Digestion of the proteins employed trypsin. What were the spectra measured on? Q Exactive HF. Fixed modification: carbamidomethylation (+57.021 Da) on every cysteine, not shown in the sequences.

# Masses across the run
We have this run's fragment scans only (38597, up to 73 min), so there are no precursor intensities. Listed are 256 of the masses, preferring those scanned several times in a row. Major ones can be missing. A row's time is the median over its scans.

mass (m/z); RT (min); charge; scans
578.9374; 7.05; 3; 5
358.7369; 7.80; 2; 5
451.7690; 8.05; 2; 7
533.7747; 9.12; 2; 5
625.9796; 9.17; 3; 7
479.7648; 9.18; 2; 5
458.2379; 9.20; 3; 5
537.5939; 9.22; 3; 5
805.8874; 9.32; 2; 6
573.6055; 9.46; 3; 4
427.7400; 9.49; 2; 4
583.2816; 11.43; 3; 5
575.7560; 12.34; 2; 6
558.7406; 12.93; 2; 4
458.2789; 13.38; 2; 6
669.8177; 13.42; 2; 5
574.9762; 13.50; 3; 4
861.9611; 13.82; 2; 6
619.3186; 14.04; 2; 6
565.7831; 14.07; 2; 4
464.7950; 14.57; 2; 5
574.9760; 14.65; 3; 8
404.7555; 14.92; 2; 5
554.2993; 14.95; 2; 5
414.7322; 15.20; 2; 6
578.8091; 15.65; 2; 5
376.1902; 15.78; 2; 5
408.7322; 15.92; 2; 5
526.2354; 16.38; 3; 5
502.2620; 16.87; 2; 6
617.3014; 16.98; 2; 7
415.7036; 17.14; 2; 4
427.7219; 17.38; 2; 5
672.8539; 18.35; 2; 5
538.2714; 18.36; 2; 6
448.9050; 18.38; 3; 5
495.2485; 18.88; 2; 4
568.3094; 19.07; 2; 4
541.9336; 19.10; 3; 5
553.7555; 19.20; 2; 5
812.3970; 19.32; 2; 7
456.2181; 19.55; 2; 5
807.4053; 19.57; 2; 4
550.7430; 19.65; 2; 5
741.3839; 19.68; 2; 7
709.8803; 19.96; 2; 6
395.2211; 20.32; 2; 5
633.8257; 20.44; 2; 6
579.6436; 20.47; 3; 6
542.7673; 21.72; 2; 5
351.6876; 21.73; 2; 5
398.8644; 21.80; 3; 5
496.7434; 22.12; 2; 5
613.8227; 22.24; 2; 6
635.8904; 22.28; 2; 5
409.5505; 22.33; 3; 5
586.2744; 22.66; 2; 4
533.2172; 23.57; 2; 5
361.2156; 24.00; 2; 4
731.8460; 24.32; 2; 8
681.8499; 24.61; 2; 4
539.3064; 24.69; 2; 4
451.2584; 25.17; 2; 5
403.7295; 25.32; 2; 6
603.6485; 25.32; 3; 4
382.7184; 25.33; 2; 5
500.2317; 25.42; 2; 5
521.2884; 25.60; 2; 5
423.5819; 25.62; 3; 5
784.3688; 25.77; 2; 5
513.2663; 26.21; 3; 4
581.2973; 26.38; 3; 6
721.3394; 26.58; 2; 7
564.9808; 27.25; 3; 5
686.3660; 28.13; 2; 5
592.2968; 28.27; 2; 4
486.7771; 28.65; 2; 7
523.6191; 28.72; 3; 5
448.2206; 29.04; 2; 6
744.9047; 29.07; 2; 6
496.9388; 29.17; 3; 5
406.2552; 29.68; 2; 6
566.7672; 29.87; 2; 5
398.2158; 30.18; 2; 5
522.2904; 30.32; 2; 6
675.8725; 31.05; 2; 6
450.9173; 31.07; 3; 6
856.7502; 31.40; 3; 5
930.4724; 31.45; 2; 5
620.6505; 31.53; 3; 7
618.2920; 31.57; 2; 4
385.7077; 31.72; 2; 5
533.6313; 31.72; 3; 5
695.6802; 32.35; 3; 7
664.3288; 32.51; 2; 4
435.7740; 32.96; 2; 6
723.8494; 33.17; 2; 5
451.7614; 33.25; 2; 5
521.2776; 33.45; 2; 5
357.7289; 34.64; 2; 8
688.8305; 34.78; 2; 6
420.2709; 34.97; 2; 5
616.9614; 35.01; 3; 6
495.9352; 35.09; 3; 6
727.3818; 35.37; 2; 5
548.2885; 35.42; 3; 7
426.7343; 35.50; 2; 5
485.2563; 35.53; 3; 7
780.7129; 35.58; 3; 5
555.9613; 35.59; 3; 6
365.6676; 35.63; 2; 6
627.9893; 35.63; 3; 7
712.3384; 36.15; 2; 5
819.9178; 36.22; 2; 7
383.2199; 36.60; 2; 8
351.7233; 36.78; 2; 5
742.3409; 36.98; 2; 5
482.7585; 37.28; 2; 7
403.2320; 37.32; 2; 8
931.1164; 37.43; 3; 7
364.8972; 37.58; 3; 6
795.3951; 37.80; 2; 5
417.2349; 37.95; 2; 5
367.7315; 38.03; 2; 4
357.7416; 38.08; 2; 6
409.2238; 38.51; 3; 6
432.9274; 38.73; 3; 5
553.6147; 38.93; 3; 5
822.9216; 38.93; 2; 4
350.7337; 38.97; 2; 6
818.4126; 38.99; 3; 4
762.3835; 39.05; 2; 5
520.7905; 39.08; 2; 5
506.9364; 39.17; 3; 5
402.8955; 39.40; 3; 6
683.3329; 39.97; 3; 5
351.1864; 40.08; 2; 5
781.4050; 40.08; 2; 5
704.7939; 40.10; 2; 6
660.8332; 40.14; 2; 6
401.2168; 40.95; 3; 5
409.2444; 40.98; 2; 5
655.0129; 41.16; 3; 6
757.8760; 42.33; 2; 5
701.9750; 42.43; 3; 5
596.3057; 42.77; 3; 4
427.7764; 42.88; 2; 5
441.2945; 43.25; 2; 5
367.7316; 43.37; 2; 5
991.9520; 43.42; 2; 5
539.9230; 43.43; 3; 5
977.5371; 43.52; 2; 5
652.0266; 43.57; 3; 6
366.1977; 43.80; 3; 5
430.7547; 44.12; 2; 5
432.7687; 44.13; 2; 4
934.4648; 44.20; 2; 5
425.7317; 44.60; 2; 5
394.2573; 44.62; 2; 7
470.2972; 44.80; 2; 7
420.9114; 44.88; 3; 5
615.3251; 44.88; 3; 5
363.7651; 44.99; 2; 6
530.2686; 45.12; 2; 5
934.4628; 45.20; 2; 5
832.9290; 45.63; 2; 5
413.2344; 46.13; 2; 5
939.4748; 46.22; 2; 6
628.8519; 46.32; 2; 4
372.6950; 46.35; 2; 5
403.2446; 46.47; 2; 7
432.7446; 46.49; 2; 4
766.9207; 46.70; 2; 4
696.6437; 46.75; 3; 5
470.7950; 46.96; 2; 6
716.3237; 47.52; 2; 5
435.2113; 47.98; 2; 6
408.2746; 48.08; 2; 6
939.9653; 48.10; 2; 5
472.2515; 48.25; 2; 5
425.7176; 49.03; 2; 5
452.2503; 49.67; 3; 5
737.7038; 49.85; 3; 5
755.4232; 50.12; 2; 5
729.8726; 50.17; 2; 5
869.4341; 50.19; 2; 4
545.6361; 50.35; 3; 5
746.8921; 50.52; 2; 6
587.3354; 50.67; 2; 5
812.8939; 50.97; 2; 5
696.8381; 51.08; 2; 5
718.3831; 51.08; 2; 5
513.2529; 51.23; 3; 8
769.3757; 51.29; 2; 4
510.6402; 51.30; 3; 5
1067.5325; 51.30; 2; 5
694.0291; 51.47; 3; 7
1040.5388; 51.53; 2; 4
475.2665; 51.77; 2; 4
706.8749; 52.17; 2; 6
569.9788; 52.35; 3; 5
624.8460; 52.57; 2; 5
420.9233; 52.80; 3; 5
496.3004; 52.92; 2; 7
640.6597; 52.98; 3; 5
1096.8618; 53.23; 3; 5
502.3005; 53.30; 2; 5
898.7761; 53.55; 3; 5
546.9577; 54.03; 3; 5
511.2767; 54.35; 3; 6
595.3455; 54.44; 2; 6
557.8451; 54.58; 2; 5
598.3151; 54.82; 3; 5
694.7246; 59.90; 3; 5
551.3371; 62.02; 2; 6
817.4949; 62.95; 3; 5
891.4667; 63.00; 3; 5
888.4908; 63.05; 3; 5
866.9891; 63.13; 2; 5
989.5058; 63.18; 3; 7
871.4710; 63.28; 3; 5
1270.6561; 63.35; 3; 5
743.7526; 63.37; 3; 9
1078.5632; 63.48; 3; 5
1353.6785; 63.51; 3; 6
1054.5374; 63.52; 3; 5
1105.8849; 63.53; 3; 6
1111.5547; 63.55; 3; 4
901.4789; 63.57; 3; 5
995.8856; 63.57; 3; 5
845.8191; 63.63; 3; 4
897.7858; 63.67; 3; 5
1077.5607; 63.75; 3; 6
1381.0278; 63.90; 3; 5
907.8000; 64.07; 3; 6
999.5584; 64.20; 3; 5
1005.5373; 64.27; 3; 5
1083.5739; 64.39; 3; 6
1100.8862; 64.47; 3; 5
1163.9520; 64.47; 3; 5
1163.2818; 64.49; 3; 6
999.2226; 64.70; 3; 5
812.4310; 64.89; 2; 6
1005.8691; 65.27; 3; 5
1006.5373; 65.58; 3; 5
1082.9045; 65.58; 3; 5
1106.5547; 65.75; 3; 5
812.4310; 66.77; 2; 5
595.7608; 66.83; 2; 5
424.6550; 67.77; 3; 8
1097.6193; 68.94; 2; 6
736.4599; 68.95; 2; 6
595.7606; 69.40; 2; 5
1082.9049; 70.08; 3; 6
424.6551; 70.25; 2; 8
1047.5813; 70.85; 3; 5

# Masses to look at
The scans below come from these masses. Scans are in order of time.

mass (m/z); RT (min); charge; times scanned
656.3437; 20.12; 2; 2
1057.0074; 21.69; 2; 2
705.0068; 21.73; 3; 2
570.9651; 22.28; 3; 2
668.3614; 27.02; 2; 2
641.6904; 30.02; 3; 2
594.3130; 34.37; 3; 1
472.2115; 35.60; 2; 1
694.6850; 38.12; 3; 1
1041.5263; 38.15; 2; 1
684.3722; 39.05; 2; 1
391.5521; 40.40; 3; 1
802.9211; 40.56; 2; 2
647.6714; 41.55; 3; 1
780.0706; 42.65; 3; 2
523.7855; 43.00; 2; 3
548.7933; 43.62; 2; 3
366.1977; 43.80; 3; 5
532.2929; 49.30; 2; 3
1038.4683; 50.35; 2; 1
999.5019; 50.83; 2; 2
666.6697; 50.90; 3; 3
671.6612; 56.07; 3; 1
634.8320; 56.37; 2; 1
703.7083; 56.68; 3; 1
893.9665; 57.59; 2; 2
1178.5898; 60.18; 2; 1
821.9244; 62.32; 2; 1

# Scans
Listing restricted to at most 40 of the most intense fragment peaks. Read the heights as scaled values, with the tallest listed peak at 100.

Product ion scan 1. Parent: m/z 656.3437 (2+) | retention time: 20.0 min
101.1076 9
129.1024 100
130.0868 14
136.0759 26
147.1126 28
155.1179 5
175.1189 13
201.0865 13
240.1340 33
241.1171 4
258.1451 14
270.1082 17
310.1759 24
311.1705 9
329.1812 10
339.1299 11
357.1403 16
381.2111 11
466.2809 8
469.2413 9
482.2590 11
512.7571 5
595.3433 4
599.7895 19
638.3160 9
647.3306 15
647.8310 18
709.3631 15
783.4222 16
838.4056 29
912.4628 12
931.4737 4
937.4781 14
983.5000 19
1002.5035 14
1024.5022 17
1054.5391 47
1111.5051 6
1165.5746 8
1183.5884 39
Matched peaks: {"y1 +K": 147.1126, "y2 +Y": 310.1759, "y3 +A": 381.2111, "y4 +T": 482.2590, "y5 +L": 595.3433, "y7 +ST": 783.4222, "y8 +E": 912.4628, "y9 +A": 983.5000, "y10 +A": 1054.5391, "y11 +E": 1183.5884, "b2 +KE": 258.1451, "b3 +A": 329.1812, "b9": 931.4737, "b10 +A": 1002.5035, "b11 +Y": 1165.5746, "y1-H2O": 129.1024, "y1-NH3": 130.0868, "b2-H2O": 240.1340, "b2-NH3": 241.1171, "b3-H2O": 311.1705, "a1": 101.1076, "parent-H2O²⁺": 647.3306, "parent-NH3²⁺": 647.8310, "EA internal": 201.0865, "imm. Y": 136.0759}
Candidate: KEAAESTLTAYK (0.99)

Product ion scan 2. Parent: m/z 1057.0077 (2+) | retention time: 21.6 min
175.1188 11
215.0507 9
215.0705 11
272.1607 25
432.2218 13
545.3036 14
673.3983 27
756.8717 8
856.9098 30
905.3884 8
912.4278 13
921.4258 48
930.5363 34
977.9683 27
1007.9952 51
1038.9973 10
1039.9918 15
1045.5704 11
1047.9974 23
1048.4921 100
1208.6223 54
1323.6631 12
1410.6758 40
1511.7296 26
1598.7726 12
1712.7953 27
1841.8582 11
Matched peaks: {"y1 +R": 175.1188, "y3 +QE": 432.2218, "y4 +L": 545.3036, "y5 +K": 673.3983, "y7 +KE": 930.5363, "y8 +D": 1045.5704, "y9 +Y": 1208.6223, "y10 +D": 1323.6631, "y11 +S": 1410.6758, "y12 +T": 1511.7296, "y13 +S": 1598.7726, "y14 +N": 1712.7953, "y14²⁺": 856.9098, "y15 +E": 1841.8582, "y15²⁺": 921.4258, "y16²⁺ +I": 977.9683, "b3 +SAI": 272.1607, "b9": 905.3884, "y15-H2O²⁺": 912.4278, "parent-H2O²⁺": 1047.9974, "parent-NH3²⁺": 1048.4921}
Candidate: SAIENSTSDYDKEKLQER (0.99)

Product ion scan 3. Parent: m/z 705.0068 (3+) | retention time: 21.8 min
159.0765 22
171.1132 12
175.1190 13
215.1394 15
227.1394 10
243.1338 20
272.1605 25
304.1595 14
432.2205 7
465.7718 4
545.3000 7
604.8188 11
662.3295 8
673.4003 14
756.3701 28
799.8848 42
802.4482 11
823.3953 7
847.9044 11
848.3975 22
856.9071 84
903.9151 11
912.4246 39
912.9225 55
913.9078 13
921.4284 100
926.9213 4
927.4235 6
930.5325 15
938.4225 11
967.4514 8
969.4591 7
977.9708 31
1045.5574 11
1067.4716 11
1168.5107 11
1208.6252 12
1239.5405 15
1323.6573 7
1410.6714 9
The same neutral mass as scan 2, in a different charge state and at about the same time. Recurring here: scan 2's y5, y7, y8, y9, y10, y14²⁺, y15²⁺ and y16²⁺.
Matched peaks: {"y1 +R": 175.1190, "y2 +E": 304.1595, "y3 +Q": 432.2205, "y4 +L": 545.3000, "y5 +K": 673.4003, "y6 +E": 802.4482, "y7 +K": 930.5325, "y7²⁺": 465.7718, "y8 +D": 1045.5574, "y9 +Y": 1208.6252, "y9²⁺": 604.8188, "y10 +D": 1323.6573, "y10²⁺": 662.3295, "y12²⁺ +TS": 756.3701, "y13²⁺ +S": 799.8848, "y14²⁺ +N": 856.9071, "y15²⁺ +E": 921.4284, "y16²⁺ +I": 977.9708, "b2 +SA": 159.0765, "b3 +I": 272.1605, "y14-H2O²⁺": 847.9044, "y14-NH3²⁺": 848.3975, "y15-H2O²⁺": 912.4246, "y15-NH3²⁺": 912.9225, "y16-NH3²⁺": 969.4591, "IE-CO internal": 215.1394, "IE internal": 243.1338}
Candidate: SAIENSTSDYDKEKLQER (0.99)

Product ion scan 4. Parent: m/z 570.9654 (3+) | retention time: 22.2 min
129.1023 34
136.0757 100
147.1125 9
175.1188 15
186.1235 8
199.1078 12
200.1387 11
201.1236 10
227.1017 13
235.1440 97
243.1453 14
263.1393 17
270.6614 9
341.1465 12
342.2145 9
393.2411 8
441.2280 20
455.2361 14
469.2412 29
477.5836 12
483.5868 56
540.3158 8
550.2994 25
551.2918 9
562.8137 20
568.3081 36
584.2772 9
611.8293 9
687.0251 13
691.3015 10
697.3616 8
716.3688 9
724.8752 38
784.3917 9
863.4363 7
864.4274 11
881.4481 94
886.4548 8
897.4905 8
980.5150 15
Matched peaks: {"y1 +K": 147.1125, "y4 +HNG": 455.2361, "y5 +E": 584.2772, "y6 +L": 697.3616, "y7 +S": 784.3917, "y8 +P": 881.4481, "y8²⁺": 441.2280, "y9 +V": 980.5150, "y11²⁺ +NK": 611.8293, "y13²⁺ +PE": 724.8752, "y13³⁺": 483.5868, "b2 +VY": 263.1393, "y1-H2O": 129.1023, "y2-H2O": 186.1235, "y8-H2O": 863.4363, "y8-NH3": 864.4274, "y13-NH3²⁺": 716.3688, "a2": 235.1440, "PE-CO internal": 199.1078, "SL internal": 201.1236, "PE internal": 227.1017, "NK internal": 243.1453, "PEN internal": 341.1465, "NKV internal": 342.2145, "PENK internal": 469.2412, "PENKV internal": 568.3081, "imm. Y": 136.0757}
Candidate: VYPENKVPSLEHNGK (0.99)

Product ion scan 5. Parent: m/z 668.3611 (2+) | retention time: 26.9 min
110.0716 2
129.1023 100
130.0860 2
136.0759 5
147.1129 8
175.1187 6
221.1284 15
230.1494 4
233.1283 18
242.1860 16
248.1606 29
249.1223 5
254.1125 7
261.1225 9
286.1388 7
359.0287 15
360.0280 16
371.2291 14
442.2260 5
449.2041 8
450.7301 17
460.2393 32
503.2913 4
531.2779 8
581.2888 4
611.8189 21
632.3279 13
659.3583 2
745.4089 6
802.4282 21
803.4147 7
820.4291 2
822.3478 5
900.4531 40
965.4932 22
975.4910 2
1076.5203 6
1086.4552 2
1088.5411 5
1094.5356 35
Matched peaks: {"y1 +K": 147.1129, "y2 +T": 248.1606, "y4 +PD": 460.2393, "y5 +A": 531.2779, "y6 +T": 632.3279, "y7 +I": 745.4089, "y8 +G": 802.4282, "y9 +Y": 965.4932, "y10 +E": 1094.5356, "y11²⁺ +K": 611.8189, "b2 +IK": 242.1860, "b3 +E": 371.2291, "y1-H2O": 129.1023, "y1-NH3": 130.0860, "y2-H2O": 230.1494, "y4-H2O": 442.2260, "y10-H2O": 1076.5203, "parent-H2O²⁺": 659.3583, "imm. Y": 136.0759}
Candidate: IKEYGITAPDTK (0.99)

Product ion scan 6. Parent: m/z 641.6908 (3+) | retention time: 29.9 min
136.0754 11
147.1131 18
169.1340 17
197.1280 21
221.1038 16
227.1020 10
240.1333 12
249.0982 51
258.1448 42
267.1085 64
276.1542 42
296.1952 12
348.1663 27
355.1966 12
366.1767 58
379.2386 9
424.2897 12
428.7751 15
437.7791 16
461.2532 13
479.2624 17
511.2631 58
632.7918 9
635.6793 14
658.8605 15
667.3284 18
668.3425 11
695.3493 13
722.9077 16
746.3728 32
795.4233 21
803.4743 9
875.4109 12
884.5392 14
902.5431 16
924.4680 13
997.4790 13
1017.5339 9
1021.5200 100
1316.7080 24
Matched peaks: {"y1 +K": 147.1131, "y2 +E": 276.1542, "y5 +YLD": 667.3284, "y6 +K": 795.4233, "y7 +E": 924.4680, "y8 +P": 1021.5200, "y8²⁺": 511.2631, "y11 +PVV": 1316.7080, "y11²⁺": 658.8605, "y12²⁺ +K": 722.9077, "b2 +EH": 267.1085, "b3 +V": 366.1767, "b4 +I": 479.2624, "b4²⁺": 240.1333, "b7 +KPV": 803.4743, "b8 +V": 902.5431, "y2-H2O": 258.1448, "b2-H2O": 249.0982, "b3-H2O": 348.1663, "b4-H2O": 461.2532, "b8-H2O": 884.5392, "parent-H2O³⁺": 635.6793, "PV-CO internal": 169.1340, "PV internal": 197.1280, "PE internal": 227.1020, "PVV internal": 296.1952, "PEK internal": 355.1966, "KPVV internal": 424.2897, "PEKYLD internal": 746.3728, "imm. Y": 136.0754}
Candidate: EHVIKPVVPEKYLDEK (0.99)

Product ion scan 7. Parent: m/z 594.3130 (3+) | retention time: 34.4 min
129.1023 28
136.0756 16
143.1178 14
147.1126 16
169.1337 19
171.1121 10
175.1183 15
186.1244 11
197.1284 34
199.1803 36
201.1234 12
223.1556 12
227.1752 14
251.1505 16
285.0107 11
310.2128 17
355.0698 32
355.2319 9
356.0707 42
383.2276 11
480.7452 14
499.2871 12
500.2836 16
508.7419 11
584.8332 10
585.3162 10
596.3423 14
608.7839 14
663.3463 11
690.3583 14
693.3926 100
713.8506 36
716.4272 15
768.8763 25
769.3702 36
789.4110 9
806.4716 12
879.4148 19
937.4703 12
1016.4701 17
Matched peaks: {"y1 +R": 175.1183, "y4 +PVE": 500.2836, "y5 +Y": 663.3463, "y7 +SE": 879.4148, "y8 +H": 1016.4701, "y8²⁺": 508.7419, "y10²⁺ +AE": 608.7839, "y12²⁺ +PI": 713.8506, "b2 +II": 227.1752, "b3 +Q": 355.2319, "y13-H2O²⁺": 768.8763, "y13-NH3²⁺": 769.3702, "a2": 199.1803, "imm. Y": 136.0756}
Candidate: IIQPIAEHSEYPVER (0.99)

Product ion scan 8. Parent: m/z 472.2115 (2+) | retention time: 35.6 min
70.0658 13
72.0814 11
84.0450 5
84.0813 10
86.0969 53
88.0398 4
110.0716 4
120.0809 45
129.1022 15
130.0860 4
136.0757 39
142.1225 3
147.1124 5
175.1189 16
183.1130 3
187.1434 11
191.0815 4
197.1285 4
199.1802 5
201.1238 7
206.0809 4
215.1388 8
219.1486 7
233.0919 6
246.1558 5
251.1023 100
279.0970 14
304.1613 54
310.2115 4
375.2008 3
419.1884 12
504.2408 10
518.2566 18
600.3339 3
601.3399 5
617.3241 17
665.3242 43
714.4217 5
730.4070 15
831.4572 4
Matched peaks: {"y1 +R": 175.1189, "y2 +E": 304.1613, "y3 +D": 419.1884, "y4 +V": 518.2566, "y5 +F": 665.3242, "b2 +DY": 279.0970, "a1": 88.0398, "a2": 251.1023, "imm. V": 72.0814, "imm. E-H2O": 84.0450, "imm. F": 120.0809, "imm. Y": 136.0757}
Candidate: DYFVDER (0.85)

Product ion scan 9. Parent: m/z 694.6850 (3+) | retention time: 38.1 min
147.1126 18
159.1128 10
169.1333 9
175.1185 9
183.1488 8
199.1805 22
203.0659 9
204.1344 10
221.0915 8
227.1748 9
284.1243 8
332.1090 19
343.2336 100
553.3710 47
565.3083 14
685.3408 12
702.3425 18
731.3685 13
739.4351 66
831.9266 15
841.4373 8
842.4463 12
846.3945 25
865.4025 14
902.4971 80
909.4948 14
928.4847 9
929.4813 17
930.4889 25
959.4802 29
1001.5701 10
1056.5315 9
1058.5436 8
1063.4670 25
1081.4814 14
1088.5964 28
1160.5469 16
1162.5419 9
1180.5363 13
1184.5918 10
Matched peaks: -
Candidate: not identified

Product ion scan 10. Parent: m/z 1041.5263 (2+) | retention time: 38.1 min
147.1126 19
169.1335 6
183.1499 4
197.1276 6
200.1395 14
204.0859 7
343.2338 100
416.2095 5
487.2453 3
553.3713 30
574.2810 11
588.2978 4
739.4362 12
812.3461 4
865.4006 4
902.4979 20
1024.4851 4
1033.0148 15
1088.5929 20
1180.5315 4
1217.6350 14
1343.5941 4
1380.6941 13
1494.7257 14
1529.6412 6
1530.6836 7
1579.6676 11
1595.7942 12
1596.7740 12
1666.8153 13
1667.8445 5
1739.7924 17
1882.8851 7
Matched peaks: -
Candidate: not identified

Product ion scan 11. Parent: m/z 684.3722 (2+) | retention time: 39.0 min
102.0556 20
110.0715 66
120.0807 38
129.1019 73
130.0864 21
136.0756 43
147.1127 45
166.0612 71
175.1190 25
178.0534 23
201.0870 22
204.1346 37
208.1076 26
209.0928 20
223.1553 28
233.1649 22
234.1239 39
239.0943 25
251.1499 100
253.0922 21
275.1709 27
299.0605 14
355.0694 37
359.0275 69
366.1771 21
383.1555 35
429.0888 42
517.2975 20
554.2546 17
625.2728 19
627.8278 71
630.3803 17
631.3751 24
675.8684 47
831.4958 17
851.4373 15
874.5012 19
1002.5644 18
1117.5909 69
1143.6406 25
Matched peaks: {"y1 +K": 147.1127, "y3 +GA": 275.1709, "y5 +LE": 517.2975, "y6 +L": 630.3803, "y8 +MI": 874.5012, "y9 +Q": 1002.5644, "y10 +D": 1117.5909, "y11²⁺ +H": 627.8278, "b2 +IH": 251.1499, "b3 +D": 366.1771, "b5 +QM": 625.2728, "b7 +IL": 851.4373, "y1-H2O": 129.1019, "y1-NH3": 130.0864, "a2": 223.1553, "HD internal": 253.0922, "imm. E": 102.0556, "imm. H": 110.0715}
Candidate: IHDQMILLEGAK (0.99)

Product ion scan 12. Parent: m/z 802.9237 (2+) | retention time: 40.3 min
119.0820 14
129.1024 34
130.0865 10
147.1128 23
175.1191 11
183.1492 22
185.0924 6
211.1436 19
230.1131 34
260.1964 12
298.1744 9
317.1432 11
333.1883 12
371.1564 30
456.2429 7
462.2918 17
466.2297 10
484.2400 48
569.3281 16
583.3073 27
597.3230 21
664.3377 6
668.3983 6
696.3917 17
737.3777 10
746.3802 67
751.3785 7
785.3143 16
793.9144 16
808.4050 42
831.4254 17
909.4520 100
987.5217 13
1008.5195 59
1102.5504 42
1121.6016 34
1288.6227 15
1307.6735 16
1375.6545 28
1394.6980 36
Matched peaks: {"y1 +K": 147.1128, "y2 +L": 260.1964, "y4 +TT": 462.2918, "y7 +SSD": 751.3785, "y8 +G": 808.4050, "y9 +T": 909.4520, "y10 +V": 1008.5195, "y11 +L": 1121.6016, "y13 +GE": 1307.6735, "y14 +S": 1394.6980, "y15²⁺ +P": 746.3802, "b2 +LP": 211.1436, "b3 +S": 298.1744, "b5 +GE": 484.2400, "b6 +L": 597.3230, "b7 +V": 696.3917, "y1-H2O": 129.1024, "y1-NH3": 130.0865, "y15-H2O²⁺": 737.3777, "b5-H2O": 466.2297, "a2": 183.1492, "a5": 456.2429, "a6": 569.3281, "a7": 668.3983, "parent-H2O²⁺": 793.9144, "PS internal": 185.0924, "PSGE internal": 371.1564, "PSGELV internal": 583.3073}
Candidate: LPSGELVTGSSDTTLK (0.99)

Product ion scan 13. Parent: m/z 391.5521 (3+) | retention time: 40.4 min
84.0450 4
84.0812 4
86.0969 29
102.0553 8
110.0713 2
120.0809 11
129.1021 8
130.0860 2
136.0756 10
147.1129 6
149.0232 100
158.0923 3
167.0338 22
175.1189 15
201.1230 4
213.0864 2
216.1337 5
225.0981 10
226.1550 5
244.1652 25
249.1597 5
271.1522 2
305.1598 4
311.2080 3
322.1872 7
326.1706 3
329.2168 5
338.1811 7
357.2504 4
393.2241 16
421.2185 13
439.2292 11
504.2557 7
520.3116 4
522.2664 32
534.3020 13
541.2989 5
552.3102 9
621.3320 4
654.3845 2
Matched peaks: {"y1 +R": 175.1189, "y2 +F": 322.1872, "y3 +A": 393.2241, "y4 +E": 522.2664, "y5 +V": 621.3320, "b2 +SH": 225.0981, "b3 +I": 338.1811, "b4 +T": 439.2292, "b5 +L": 552.3102, "y1-NH3": 158.0923, "y2-NH3": 305.1598, "y4-H2O": 504.2557, "b4-H2O": 421.2185, "b5-H2O": 534.3020, "imm. E-H2O": 84.0450, "imm. L/I": 86.0969, "imm. E": 102.0553, "imm. H": 110.0713, "imm. F": 120.0809}
Candidate: SHITLVEAFR (0.99)
Looks chimeric with: SKLPDIYIPK (3+), giving y1 147.1129, b2 216.1337, y2 244.1652, b3 329.2168, y3 357.2504, y4 520.3116, b5 541.2989, b6 654.3845

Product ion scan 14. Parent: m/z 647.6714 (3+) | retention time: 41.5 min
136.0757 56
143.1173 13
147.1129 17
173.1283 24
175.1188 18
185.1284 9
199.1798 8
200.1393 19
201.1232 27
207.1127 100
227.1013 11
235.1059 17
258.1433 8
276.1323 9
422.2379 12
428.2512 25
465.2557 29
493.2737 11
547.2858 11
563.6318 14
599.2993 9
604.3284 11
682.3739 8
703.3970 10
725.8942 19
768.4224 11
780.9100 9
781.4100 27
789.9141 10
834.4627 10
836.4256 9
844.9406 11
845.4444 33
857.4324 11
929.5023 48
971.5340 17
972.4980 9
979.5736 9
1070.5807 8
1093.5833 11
Matched peaks: {"y1 +K": 147.1129, "y3 +FQ": 422.2379, "y4 +A": 493.2737, "y7 +DLL": 834.4627, "y8 +H": 971.5340, "y9 +V": 1070.5807, "y10²⁺ +H": 604.3284, "y12²⁺ +GV": 682.3739, "y13²⁺ +S": 725.8942, "y14²⁺ +Q": 789.9141, "b2 +SF": 235.1059, "y2-NH3": 258.1433, "y14-H2O²⁺": 780.9100, "y14-NH3²⁺": 781.4100, "y15-H2O²⁺": 844.9406, "y15-NH3²⁺": 845.4444, "a2": 207.1127, "LA internal": 185.1284, "FQ internal": 276.1323}
Candidate: SFQQSGVHVHDLLAFQK (0.99)

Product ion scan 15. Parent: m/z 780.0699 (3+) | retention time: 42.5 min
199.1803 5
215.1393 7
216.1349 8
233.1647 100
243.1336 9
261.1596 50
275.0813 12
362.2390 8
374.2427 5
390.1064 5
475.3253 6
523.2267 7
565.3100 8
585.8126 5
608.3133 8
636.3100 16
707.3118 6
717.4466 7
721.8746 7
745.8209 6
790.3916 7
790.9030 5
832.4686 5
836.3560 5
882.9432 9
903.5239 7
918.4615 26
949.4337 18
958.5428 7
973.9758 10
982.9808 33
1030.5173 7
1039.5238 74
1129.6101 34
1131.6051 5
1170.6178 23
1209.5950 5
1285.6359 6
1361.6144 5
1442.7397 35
Matched peaks: {"y3 +SKK": 362.2390, "y4 +L": 475.3253, "y6 +EI": 717.4466, "y7 +D": 832.4686, "y8 +A": 903.5239, "y10 +PE": 1129.6101, "y10²⁺": 565.3100, "y13 +PTD": 1442.7397, "y13²⁺": 721.8746, "y14²⁺ +H": 790.3916, "y16²⁺ +AN": 882.9432, "y17²⁺ +A": 918.4615, "y18²⁺ +E": 982.9808, "y19²⁺ +I": 1039.5238, "b2 +FI": 261.1596, "b3 +I": 374.2427, "b11": 1209.5950, "y18-H2O²⁺": 973.9758, "y19-H2O²⁺": 1030.5173, "a2": 233.1647, "IE-CO internal": 215.1393, "SK internal": 216.1349, "IE internal": 243.1336}
Candidate: FIIEAANHPTDPEADEILSKK (0.99)

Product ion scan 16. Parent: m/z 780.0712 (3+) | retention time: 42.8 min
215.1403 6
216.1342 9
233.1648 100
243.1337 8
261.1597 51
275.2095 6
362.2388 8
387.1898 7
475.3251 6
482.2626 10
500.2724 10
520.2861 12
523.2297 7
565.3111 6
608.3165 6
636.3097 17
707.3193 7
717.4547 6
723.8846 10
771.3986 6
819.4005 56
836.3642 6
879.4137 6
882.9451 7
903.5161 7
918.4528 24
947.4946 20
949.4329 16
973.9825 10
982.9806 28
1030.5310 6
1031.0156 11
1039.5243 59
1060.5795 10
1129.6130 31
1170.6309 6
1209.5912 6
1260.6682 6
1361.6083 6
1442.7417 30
Same precursor as scan 15 and at about the same time. The peaks in common include that scan's y8, y10, y10²⁺, y13, y16²⁺, y17²⁺, y18²⁺ and y19²⁺.
Matched peaks: {"y2 +KK": 275.2095, "y3 +S": 362.2388, "y4 +L": 475.3251, "y6 +EI": 717.4547, "y8 +AD": 903.5161, "y10 +PE": 1129.6130, "y10²⁺": 565.3111, "y13 +PTD": 1442.7417, "y16²⁺ +ANH": 882.9451, "y17²⁺ +A": 918.4528, "y18²⁺ +E": 982.9806, "y19²⁺ +I": 1039.5243, "b2 +FI": 261.1597, "b11": 1209.5912, "y18-H2O²⁺": 973.9825, "y19-H2O²⁺": 1030.5310, "y19-NH3²⁺": 1031.0156, "a2": 233.1648, "IE-CO internal": 215.1403, "SK internal": 216.1342, "IE internal": 243.1337}
Candidate: FIIEAANHPTDPEADEILSKK (0.99)

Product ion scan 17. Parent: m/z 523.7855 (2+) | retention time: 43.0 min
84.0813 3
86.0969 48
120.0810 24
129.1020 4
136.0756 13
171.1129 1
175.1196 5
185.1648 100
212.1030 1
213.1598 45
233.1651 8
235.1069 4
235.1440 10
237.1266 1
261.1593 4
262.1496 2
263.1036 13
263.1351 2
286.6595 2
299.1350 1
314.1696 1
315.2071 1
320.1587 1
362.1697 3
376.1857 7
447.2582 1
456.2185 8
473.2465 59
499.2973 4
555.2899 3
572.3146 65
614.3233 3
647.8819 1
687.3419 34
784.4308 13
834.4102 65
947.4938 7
Matched peaks: {"y1 +R": 175.1196, "y2 +S": 262.1496, "y4 +PN": 473.2465, "y4²⁺": 237.1266, "y5 +V": 572.3146, "y5²⁺": 286.6595, "y6 +D": 687.3419, "y7 +F": 834.4102, "y8 +L": 947.4938, "b2 +VL": 213.1598, "y4-NH3": 456.2185, "y5-NH3": 555.2899, "a2": 185.1648, "PN internal": 212.1030, "LF-CO internal": 233.1651, "FD-CO internal": 235.1069, "LF internal": 261.1593, "FD internal": 263.1036, "PNS internal": 299.1350, "FDV internal": 362.1697, "LFD internal": 376.1857, "imm. L/I": 86.0969, "imm. F": 120.0810}
Candidate: VLFDVPNSR (0.99)

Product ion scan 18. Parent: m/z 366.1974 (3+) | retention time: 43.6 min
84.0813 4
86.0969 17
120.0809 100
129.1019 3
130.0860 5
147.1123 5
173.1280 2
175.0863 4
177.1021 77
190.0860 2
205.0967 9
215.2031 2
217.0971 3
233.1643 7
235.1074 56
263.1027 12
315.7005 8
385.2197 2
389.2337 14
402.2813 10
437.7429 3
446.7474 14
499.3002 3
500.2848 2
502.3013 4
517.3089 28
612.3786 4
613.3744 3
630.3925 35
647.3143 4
Matched peaks: {"y1 +K": 147.1123, "y4 +RDV": 517.3089, "y5 +I": 630.3925, "y5²⁺": 315.7005, "y6²⁺ +F": 389.2337, "y7²⁺ +D": 446.7474, "b2 +FG": 205.0967, "y1-H2O": 129.1019, "y1-NH3": 130.0860, "y4-H2O": 499.3002, "y4-NH3": 500.2848, "y5-H2O": 612.3786, "y7-H2O²⁺": 437.7429, "a2": 177.1021, "DF-CO internal": 235.1074, "DF internal": 263.1027, "IRD internal": 385.2197, "imm. K-NH3": 84.0813, "imm. L/I": 86.0969, "imm. F": 120.0809}
Candidate: FGDFIRDVK (0.95)

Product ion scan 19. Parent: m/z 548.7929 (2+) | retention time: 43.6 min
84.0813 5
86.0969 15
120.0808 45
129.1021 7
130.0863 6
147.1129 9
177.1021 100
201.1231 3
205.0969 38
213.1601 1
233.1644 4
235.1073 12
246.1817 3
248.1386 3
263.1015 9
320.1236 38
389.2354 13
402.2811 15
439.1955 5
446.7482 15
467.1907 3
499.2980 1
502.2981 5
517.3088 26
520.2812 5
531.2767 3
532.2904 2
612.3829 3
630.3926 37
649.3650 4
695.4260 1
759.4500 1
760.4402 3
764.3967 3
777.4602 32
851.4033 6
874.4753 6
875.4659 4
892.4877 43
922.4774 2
Same neutral mass as scan 18, at another charge and at about the same time. Recurring here: that scan's b2, y1, y4, y5, y6²⁺ and y7²⁺.
Matched peaks: {"y1 +K": 147.1129, "y2 +V": 246.1817, "y4 +RD": 517.3088, "y5 +I": 630.3926, "y6 +F": 777.4602, "y6²⁺": 389.2354, "y7 +D": 892.4877, "y7²⁺": 446.7482, "b2 +FG": 205.0969, "b3 +D": 320.1236, "b4 +F": 467.1907, "b7 +IRD": 851.4033, "y1-H2O": 129.1021, "y1-NH3": 130.0863, "y4-H2O": 499.2980, "y5-H2O": 612.3829, "y6-H2O": 759.4500, "y6-NH3": 760.4402, "y7-H2O": 874.4753, "y7-NH3": 875.4659, "a2": 177.1021, "a4": 439.1955, "DF-CO internal": 235.1073, "DF internal": 263.1015, "DFIR internal": 532.2904, "imm. K-NH3": 84.0813, "imm. L/I": 86.0969, "imm. F": 120.0808}
Candidate: FGDFIRDVK (0.75); or GFDFIRDVK (0.15); or FGDFIDRVK (0.10)
Two adjacent residues could be the other way round.

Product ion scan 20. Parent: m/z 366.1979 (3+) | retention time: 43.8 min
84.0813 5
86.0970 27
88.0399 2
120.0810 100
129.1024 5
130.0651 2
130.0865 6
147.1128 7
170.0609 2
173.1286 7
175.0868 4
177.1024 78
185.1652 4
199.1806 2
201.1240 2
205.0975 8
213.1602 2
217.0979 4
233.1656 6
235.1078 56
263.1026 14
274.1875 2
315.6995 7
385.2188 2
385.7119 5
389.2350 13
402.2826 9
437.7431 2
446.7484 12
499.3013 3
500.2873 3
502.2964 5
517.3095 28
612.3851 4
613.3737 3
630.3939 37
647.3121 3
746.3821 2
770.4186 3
Same precursor as scan 18 and at about the same time. Recurring here: scan 18's b2, y1, y4, y5, y5²⁺, y6²⁺ and y7²⁺.
Matched peaks: {"y1 +K": 147.1128, "y4 +RDV": 517.3095, "y5 +I": 630.3939, "y5²⁺": 315.6995, "y6²⁺ +F": 389.2350, "y7²⁺ +D": 446.7484, "b2 +FG": 205.0975, "y1-H2O": 129.1024, "y1-NH3": 130.0865, "y4-H2O": 499.3013, "y4-NH3": 500.2873, "y5-H2O": 612.3851, "y5-NH3": 613.3737, "y7-H2O²⁺": 437.7431, "a2": 177.1024, "DF-CO internal": 235.1078, "DF internal": 263.1026, "IRD internal": 385.2188, "imm. K-NH3": 84.0813, "imm. L/I": 86.0970, "imm. D": 88.0399, "imm. F": 120.0810}
Candidate: FGDFIRDVK (0.95); or FGDFIDRVK (0.05)
Two adjacent residues could be the other way round.

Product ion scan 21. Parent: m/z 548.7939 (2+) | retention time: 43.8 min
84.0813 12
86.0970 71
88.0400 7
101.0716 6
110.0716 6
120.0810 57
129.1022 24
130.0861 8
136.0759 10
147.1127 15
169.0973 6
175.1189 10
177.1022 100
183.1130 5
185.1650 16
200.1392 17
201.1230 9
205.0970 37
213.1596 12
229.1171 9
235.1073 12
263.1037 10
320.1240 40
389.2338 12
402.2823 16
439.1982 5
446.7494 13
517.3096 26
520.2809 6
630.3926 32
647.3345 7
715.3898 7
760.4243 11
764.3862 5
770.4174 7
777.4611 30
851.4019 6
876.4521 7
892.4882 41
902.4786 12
The same neutral mass as scan 20, at another charge and at about the same time. The peaks in common include that scan's b2, y1, y4, y5, y6²⁺ and y7²⁺.
Matched peaks: {"y1 +K": 147.1127, "y4 +RDV": 517.3096, "y5 +I": 630.3926, "y6 +F": 777.4611, "y6²⁺": 389.2338, "y7 +D": 892.4882, "y7²⁺": 446.7494, "b2 +FG": 205.0970, "b3 +D": 320.1240, "b7": 851.4019, "y1-H2O": 129.1022, "y1-NH3": 130.0861, "a2": 177.1022, "DF-CO internal": 235.1073, "DF internal": 263.1037, "imm. K-NH3": 84.0813, "imm. L/I": 86.0970, "imm. D": 88.0400, "imm. F": 120.0810}
Candidate: FGDFIRDVK (0.95)

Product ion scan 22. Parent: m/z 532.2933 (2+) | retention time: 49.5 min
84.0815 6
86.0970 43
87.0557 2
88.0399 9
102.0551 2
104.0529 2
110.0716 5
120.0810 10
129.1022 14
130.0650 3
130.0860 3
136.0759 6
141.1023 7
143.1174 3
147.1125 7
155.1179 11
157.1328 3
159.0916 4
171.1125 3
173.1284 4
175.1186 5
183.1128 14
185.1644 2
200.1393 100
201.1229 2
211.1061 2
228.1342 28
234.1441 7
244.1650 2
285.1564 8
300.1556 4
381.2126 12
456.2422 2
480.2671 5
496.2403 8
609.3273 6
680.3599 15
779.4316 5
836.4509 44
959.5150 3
Matched peaks: {"y1 +K": 147.1125, "y2 +S": 234.1441, "y3 +F": 381.2126, "y4 +D": 496.2403, "y5 +L": 609.3273, "y6 +A": 680.3599, "y7 +V": 779.4316, "y8 +G": 836.4509, "b2 +NI": 228.1342, "b3 +G": 285.1564, "y1-H2O": 129.1022, "y1-NH3": 130.0860, "b2-NH3": 211.1061, "a1": 87.0557, "a2": 200.1393, "IG-CO internal": 143.1174, "IG internal": 171.1125, "ALD internal": 300.1556, "imm. K-NH3": 84.0815, "imm. L/I": 86.0970, "imm. D": 88.0399, "imm. F": 120.0810}
Candidate: NIGVALDFSK (0.99)

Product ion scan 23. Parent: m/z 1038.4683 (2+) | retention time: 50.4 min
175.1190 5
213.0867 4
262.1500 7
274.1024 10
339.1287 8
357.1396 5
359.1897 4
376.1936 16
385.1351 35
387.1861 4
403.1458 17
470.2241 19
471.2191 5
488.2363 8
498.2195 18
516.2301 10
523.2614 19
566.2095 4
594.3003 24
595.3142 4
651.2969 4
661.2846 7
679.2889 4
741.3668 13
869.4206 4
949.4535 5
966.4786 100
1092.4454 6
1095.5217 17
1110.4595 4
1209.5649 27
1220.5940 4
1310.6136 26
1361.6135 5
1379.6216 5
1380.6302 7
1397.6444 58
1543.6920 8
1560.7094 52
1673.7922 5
Matched peaks: {"y1 +R": 175.1190, "y2 +S": 262.1500, "y3 +N": 376.1936, "y4 +F": 523.2614, "y5 +A": 594.3003, "y6 +F": 741.3668, "y7 +Q": 869.4206, "y8 +P": 966.4786, "y9 +E": 1095.5217, "y10 +N": 1209.5649, "y11 +T": 1310.6136, "y12 +S": 1397.6444, "y13 +Y": 1560.7094, "y14 +I": 1673.7922, "b4": 403.1458, "b5 +I": 516.2301, "b6 +Y": 679.2889, "b10": 1110.4595, "y8-NH3": 949.4535, "y12-H2O": 1379.6216, "y12-NH3": 1380.6302, "y13-NH3": 1543.6920, "b2-H2O": 213.0867, "b4-H2O": 385.1351, "b5-H2O": 498.2195, "b6-H2O": 661.2846, "b10-H2O": 1092.4454, "a5": 488.2363, "a6": 651.2969, "TGD internal": 274.1024, "TGDI internal": 387.1861}
Candidate: ETGDIYSTNEPQFAFNSR (0.75)

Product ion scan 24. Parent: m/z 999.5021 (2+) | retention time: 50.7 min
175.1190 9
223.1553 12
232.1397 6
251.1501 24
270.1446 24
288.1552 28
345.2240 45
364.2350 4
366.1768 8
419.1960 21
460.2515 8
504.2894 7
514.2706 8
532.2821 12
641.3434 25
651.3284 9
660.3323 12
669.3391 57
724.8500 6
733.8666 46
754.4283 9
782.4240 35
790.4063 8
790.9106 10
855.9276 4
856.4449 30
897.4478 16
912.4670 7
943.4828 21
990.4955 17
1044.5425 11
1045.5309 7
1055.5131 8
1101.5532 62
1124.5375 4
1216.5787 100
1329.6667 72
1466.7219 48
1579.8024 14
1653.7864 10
Matched peaks: {"y1 +R": 175.1190, "y2 +G": 232.1397, "y3 +I": 345.2240, "y4 +D": 460.2515, "y6 +AE": 660.3323, "y8 +PV": 856.4449, "y9 +S": 943.4828, "y10 +T": 1044.5425, "y11 +G": 1101.5532, "y12 +D": 1216.5787, "y13 +I": 1329.6667, "y14 +H": 1466.7219, "y14²⁺": 733.8666, "y15 +L": 1579.8024, "y15²⁺": 790.4063, "y16²⁺ +M": 855.9276, "y17²⁺ +L": 912.4670, "b3 +SSL": 288.1552, "b4 +M": 419.1960, "b5 +L": 532.2821, "b6 +H": 669.3391, "b7 +I": 782.4240, "b8 +D": 897.4478, "b10 +GT": 1055.5131, "b16": 1653.7864, "b3-H2O": 270.1446, "b5-H2O": 514.2706, "b6-H2O": 651.3284, "b11-H2O": 1124.5375, "a6": 641.3434, "a7": 754.4283, "parent-H2O²⁺": 990.4955, "LH-CO internal": 223.1553, "LH internal": 251.1501, "LHI internal": 364.2350, "HID internal": 366.1768, "y15²⁺ 13C": 790.9106}
Candidate: SSLMLHIDGTSPVAEDIGR (0.99)

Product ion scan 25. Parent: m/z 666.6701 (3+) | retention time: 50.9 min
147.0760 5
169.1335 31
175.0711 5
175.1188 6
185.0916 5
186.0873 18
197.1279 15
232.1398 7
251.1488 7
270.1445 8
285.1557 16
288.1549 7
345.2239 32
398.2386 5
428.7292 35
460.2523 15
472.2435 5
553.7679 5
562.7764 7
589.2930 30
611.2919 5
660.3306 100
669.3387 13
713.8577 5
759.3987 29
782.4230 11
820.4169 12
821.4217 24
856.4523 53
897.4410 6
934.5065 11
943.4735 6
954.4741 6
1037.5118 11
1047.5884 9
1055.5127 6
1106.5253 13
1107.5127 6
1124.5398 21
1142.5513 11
The same neutral mass as scan 24, at another charge and at about the same time. Recurring here: scan 24's b8, b10, y1, y2, y3, y4, y6 and y8.
Matched peaks: {"y1 +R": 175.1188, "y2 +G": 232.1398, "y3 +I": 345.2239, "y4 +D": 460.2523, "y5 +E": 589.2930, "y6 +A": 660.3306, "y7 +V": 759.3987, "y8 +P": 856.4523, "y8²⁺": 428.7292, "y9²⁺ +S": 472.2435, "b2 +SS": 175.0711, "b3 +L": 288.1549, "b6 +MLH": 669.3387, "b7 +I": 782.4230, "b8 +D": 897.4410, "b9 +G": 954.4741, "b10 +T": 1055.5127, "b11 +S": 1142.5513, "b3-H2O": 270.1445, "b10-H2O": 1037.5118, "b11-H2O": 1124.5398, "b11-H2O²⁺": 562.7764, "a2": 147.0760, "PV-CO internal": 169.1335, "SP internal": 185.0916, "PV internal": 197.1279, "LH internal": 251.1488}
Candidate: SSLMLHIDGTSPVAEDIGR (0.99)

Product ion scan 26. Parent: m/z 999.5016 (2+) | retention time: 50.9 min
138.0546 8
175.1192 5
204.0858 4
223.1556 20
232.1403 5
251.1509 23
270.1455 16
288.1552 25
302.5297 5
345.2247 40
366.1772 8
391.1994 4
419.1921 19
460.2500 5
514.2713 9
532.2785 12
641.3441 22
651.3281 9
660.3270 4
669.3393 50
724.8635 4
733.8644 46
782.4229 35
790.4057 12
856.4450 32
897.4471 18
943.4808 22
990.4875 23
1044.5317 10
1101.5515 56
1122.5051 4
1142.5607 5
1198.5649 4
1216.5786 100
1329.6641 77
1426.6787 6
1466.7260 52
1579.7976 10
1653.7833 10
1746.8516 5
The same neutral mass as scan 25, in a different charge state and at about the same time. Shared peaks include scan 25's b8, b11, y1, y2, y3, y4, y6 and y8.
Matched peaks: {"y1 +R": 175.1192, "y2 +G": 232.1403, "y3 +I": 345.2247, "y4 +D": 460.2500, "y6 +AE": 660.3270, "y8 +PV": 856.4450, "y9 +S": 943.4808, "y10 +T": 1044.5317, "y11 +G": 1101.5515, "y12 +D": 1216.5786, "y13 +I": 1329.6641, "y14 +H": 1466.7260, "y14²⁺": 733.8644, "y15 +L": 1579.7976, "y15²⁺": 790.4057, "b3 +SSL": 288.1552, "b4 +M": 419.1921, "b5 +L": 532.2785, "b6 +H": 669.3393, "b7 +I": 782.4229, "b8 +D": 897.4471, "b11 +GTS": 1142.5607, "b16": 1653.7833, "y12-H2O": 1198.5649, "y14-H2O²⁺": 724.8635, "b3-H2O": 270.1455, "b5-H2O": 514.2713, "b6-H2O": 651.3281, "a4": 391.1994, "a6": 641.3441, "parent-H2O²⁺": 990.4875, "LH-CO internal": 223.1556, "LH internal": 251.1509, "HID internal": 366.1772}
Candidate: SSLMLHIDGTSPVAEDIGR (0.99)

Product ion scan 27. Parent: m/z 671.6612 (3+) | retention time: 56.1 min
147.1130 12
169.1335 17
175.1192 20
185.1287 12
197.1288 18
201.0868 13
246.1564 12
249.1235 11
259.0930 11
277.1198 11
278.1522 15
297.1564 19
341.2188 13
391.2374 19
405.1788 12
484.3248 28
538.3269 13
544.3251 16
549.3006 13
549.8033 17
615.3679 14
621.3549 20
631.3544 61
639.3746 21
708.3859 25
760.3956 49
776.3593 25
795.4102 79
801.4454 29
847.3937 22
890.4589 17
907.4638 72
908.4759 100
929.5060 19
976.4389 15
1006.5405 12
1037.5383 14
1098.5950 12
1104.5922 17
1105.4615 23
Matched peaks: {"y1 +K": 147.1130, "y2 +M": 278.1522, "y3 +L": 391.2374, "y6 +SMV": 708.3859, "y7 +S": 795.4102, "y9 +EI": 1037.5383, "b7": 776.3593, "b8 +A": 847.3937, "b9 +E": 976.4389, "SSMV internal": 405.1788}
Candidate: GEDKQFAAEEISSMVLMK (0.99)
Looks chimeric with: VPVLETPDGPVFESNAIAR (3+), giving y1 175.1192, b2 197.1288, y2 246.1564, b5 538.3269, y6 631.3544, b6 639.3746, y7 760.3956, y8 907.4638, b9 908.4759, b11 1104.5922

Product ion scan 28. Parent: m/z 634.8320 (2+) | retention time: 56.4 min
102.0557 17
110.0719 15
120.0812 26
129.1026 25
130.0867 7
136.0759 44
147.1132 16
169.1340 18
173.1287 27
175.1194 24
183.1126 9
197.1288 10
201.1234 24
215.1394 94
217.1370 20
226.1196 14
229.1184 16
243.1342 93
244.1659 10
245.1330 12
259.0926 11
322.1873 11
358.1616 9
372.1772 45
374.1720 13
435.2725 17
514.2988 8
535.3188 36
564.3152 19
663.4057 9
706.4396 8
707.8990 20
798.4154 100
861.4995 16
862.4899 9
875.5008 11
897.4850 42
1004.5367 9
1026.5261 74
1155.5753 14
Matched peaks: {"y1 +R": 175.1194, "y2 +F": 322.1873, "y3 +I": 435.2725, "y4 +E": 564.3152, "y6 +YA": 798.4154, "y7 +V": 897.4850, "y8 +E": 1026.5261, "y9 +E": 1155.5753, "b2 +LE": 243.1342, "b3 +E": 372.1772, "a2": 215.1394, "EV-CO internal": 201.1234, "EV internal": 229.1184, "EE internal": 259.0926, "EEV internal": 358.1616, "imm. E": 102.0557, "imm. F": 120.0812, "imm. Y": 136.0759}
Candidate: LEEVYAEIFR (0.99)

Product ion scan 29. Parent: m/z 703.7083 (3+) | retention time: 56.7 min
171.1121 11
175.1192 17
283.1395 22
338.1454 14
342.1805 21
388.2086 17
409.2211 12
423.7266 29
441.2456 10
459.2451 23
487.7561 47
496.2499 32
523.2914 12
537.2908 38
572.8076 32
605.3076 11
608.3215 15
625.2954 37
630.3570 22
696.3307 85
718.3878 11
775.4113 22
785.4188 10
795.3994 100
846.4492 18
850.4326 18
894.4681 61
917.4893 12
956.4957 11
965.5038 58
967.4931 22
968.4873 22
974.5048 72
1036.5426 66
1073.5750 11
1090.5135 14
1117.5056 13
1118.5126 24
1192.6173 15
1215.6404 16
Matched peaks: {"y1 +R": 175.1192, "y3 +YA": 409.2211, "y4 +S": 496.2499, "y5 +E": 625.2954, "y6 +A": 696.3307, "y7 +V": 795.3994, "y8 +V": 894.4681, "y9 +A": 965.5038, "y10 +A": 1036.5426, "b3 +EHA": 338.1454, "b6 +PVA": 605.3076, "b7 +L": 718.3878, "b8 +G": 775.4113, "b8²⁺": 388.2086, "b9 +A": 846.4492, "b9²⁺": 423.7266, "b10 +A": 917.4893, "b10²⁺": 459.2451, "b11 +G": 974.5048, "b11²⁺": 487.7561, "b12 +V": 1073.5750, "b12²⁺": 537.2908, "b13²⁺ +A": 572.8076, "b14 +A": 1215.6404, "b14²⁺": 608.3215, "b11-H2O": 956.4957, "VA internal": 171.1121}
Candidate: EHAPVALGAAGVAAVVAESYAR (0.98)

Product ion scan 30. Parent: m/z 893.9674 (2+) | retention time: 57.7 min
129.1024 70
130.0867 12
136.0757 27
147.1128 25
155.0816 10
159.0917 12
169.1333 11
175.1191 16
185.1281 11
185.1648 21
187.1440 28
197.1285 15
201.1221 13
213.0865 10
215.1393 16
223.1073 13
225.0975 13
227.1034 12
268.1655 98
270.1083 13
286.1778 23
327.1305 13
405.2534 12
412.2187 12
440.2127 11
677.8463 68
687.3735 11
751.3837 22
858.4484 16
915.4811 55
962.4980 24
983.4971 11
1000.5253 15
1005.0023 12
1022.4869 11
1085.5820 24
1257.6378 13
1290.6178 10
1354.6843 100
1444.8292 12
Matched peaks: {"y1 +K": 147.1128, "y8": 858.4484, "y9 +G": 915.4811, "y11 +GI": 1085.5820, "y13 +GD": 1257.6378, "y14 +P": 1354.6843, "y14²⁺": 677.8463, "y15²⁺ +F": 751.3837, "b3 +ATL": 286.1778, "y1-H2O": 129.1024, "y1-NH3": 130.0867, "b2-H2O": 155.0816, "b3-H2O": 268.1655, "IA internal": 185.1281, "TL-CO internal": 187.1440, "TL-H2O internal": 197.1285, "TL internal": 215.1393, "PE internal": 227.1034, "PGD internal": 270.1083, "PGDG internal": 327.1305, "PGDGI internal": 440.2127}
Candidate: ATLFPGDGIGPEIADSVK (0.90)

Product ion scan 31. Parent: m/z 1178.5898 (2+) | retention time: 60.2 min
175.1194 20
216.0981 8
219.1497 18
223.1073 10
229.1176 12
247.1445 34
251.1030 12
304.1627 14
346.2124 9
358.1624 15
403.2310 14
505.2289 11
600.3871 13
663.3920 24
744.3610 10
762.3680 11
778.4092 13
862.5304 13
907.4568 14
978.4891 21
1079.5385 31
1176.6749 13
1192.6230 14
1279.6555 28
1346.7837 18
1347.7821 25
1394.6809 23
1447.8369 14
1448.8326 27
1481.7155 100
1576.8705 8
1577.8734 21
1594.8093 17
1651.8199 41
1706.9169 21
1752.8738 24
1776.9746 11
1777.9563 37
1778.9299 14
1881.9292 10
Matched peaks: {"y1 +R": 175.1194, "y2 +E": 304.1627, "y3 +V": 403.2310, "y6 +DFL": 778.4092, "y7 +E": 907.4568, "y8 +A": 978.4891, "y9 +T": 1079.5385, "y10 +L": 1192.6230, "y11 +S": 1279.6555, "y12 +D": 1394.6809, "y13 +S": 1481.7155, "y14 +I": 1594.8093, "y15 +G": 1651.8199, "y16 +T": 1752.8738, "b2 +VF": 247.1445, "b3 +V": 346.2124, "b7": 762.3680, "b7-H2O": 744.3610, "a2": 219.1497, "VE internal": 229.1176, "VEE internal": 358.1624, "FVEE internal": 505.2289}
Candidate: VFVEETGISDSLTAEDFLVER (0.90)

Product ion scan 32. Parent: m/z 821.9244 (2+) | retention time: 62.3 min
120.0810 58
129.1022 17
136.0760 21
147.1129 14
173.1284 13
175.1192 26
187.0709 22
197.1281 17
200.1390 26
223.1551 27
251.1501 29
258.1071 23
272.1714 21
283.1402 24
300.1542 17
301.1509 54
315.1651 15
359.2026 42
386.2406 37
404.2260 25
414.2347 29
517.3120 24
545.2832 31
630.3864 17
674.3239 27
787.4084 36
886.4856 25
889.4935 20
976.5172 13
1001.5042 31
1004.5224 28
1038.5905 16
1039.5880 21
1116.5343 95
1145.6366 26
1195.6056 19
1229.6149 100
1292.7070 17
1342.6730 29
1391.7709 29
Matched peaks: {"y1 +R": 175.1192, "y2 +P": 272.1714, "y3 +S": 359.2026, "y4 +W": 545.2832, "y5 +E": 674.3239, "y6 +L": 787.4084, "y7 +V": 886.4856, "y8 +D": 1001.5042, "y9 +D": 1116.5343, "y10 +I": 1229.6149, "b3 +VSN": 301.1509, "b4 +I": 414.2347, "b3-H2O": 283.1402, "a4": 386.2406, "SNI internal": 315.1651}
Candidate: VSNIIDDVLEWSPR (0.99)

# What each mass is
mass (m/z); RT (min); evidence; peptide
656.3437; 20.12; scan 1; KEAAESTLTAYK
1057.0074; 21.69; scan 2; SAIENSTSDYDKEKLQER
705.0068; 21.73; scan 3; SAIENSTSDYDKEKLQER
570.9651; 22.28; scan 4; VYPENKVPSLEHNGK
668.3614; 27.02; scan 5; IKEYGITAPDTK
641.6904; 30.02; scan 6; EHVIKPVVPEKYLDEK
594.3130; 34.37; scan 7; IIQPIAEHSEYPVER
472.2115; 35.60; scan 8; DYFVDER
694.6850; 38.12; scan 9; not assigned
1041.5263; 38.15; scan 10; not assigned
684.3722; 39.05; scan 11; IHDQMILLEGAK
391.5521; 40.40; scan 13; SHITLVEAFR
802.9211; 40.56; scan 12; LPSGELVTGSSDTTLK
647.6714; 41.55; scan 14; SFQQSGVHVHDLLAFQK
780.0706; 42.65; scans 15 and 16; FIIEAANHPTDPEADEILSKK
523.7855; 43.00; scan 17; VLFDVPNSR
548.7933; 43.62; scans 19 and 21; FGDFIRDVK
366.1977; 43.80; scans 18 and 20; FGDFIRDVK
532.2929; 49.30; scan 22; NIGVALDFSK
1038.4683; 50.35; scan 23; ETGDIYSTNEPQFAFNSR (uncertain)
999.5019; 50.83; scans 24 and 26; SSLMLHIDGTSPVAEDIGR
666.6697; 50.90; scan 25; SSLMLHIDGTSPVAEDIGR
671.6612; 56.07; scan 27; GEDKQFAAEEISSMVLMK
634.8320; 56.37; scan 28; LEEVYAEIFR
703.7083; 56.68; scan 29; EHAPVALGAAGVAAVVAESYAR
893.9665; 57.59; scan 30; ATLFPGDGIGPEIADSVK
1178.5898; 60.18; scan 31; VFVEETGISDSLTAEDFLVER
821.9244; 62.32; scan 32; VSNIIDDVLEWSPR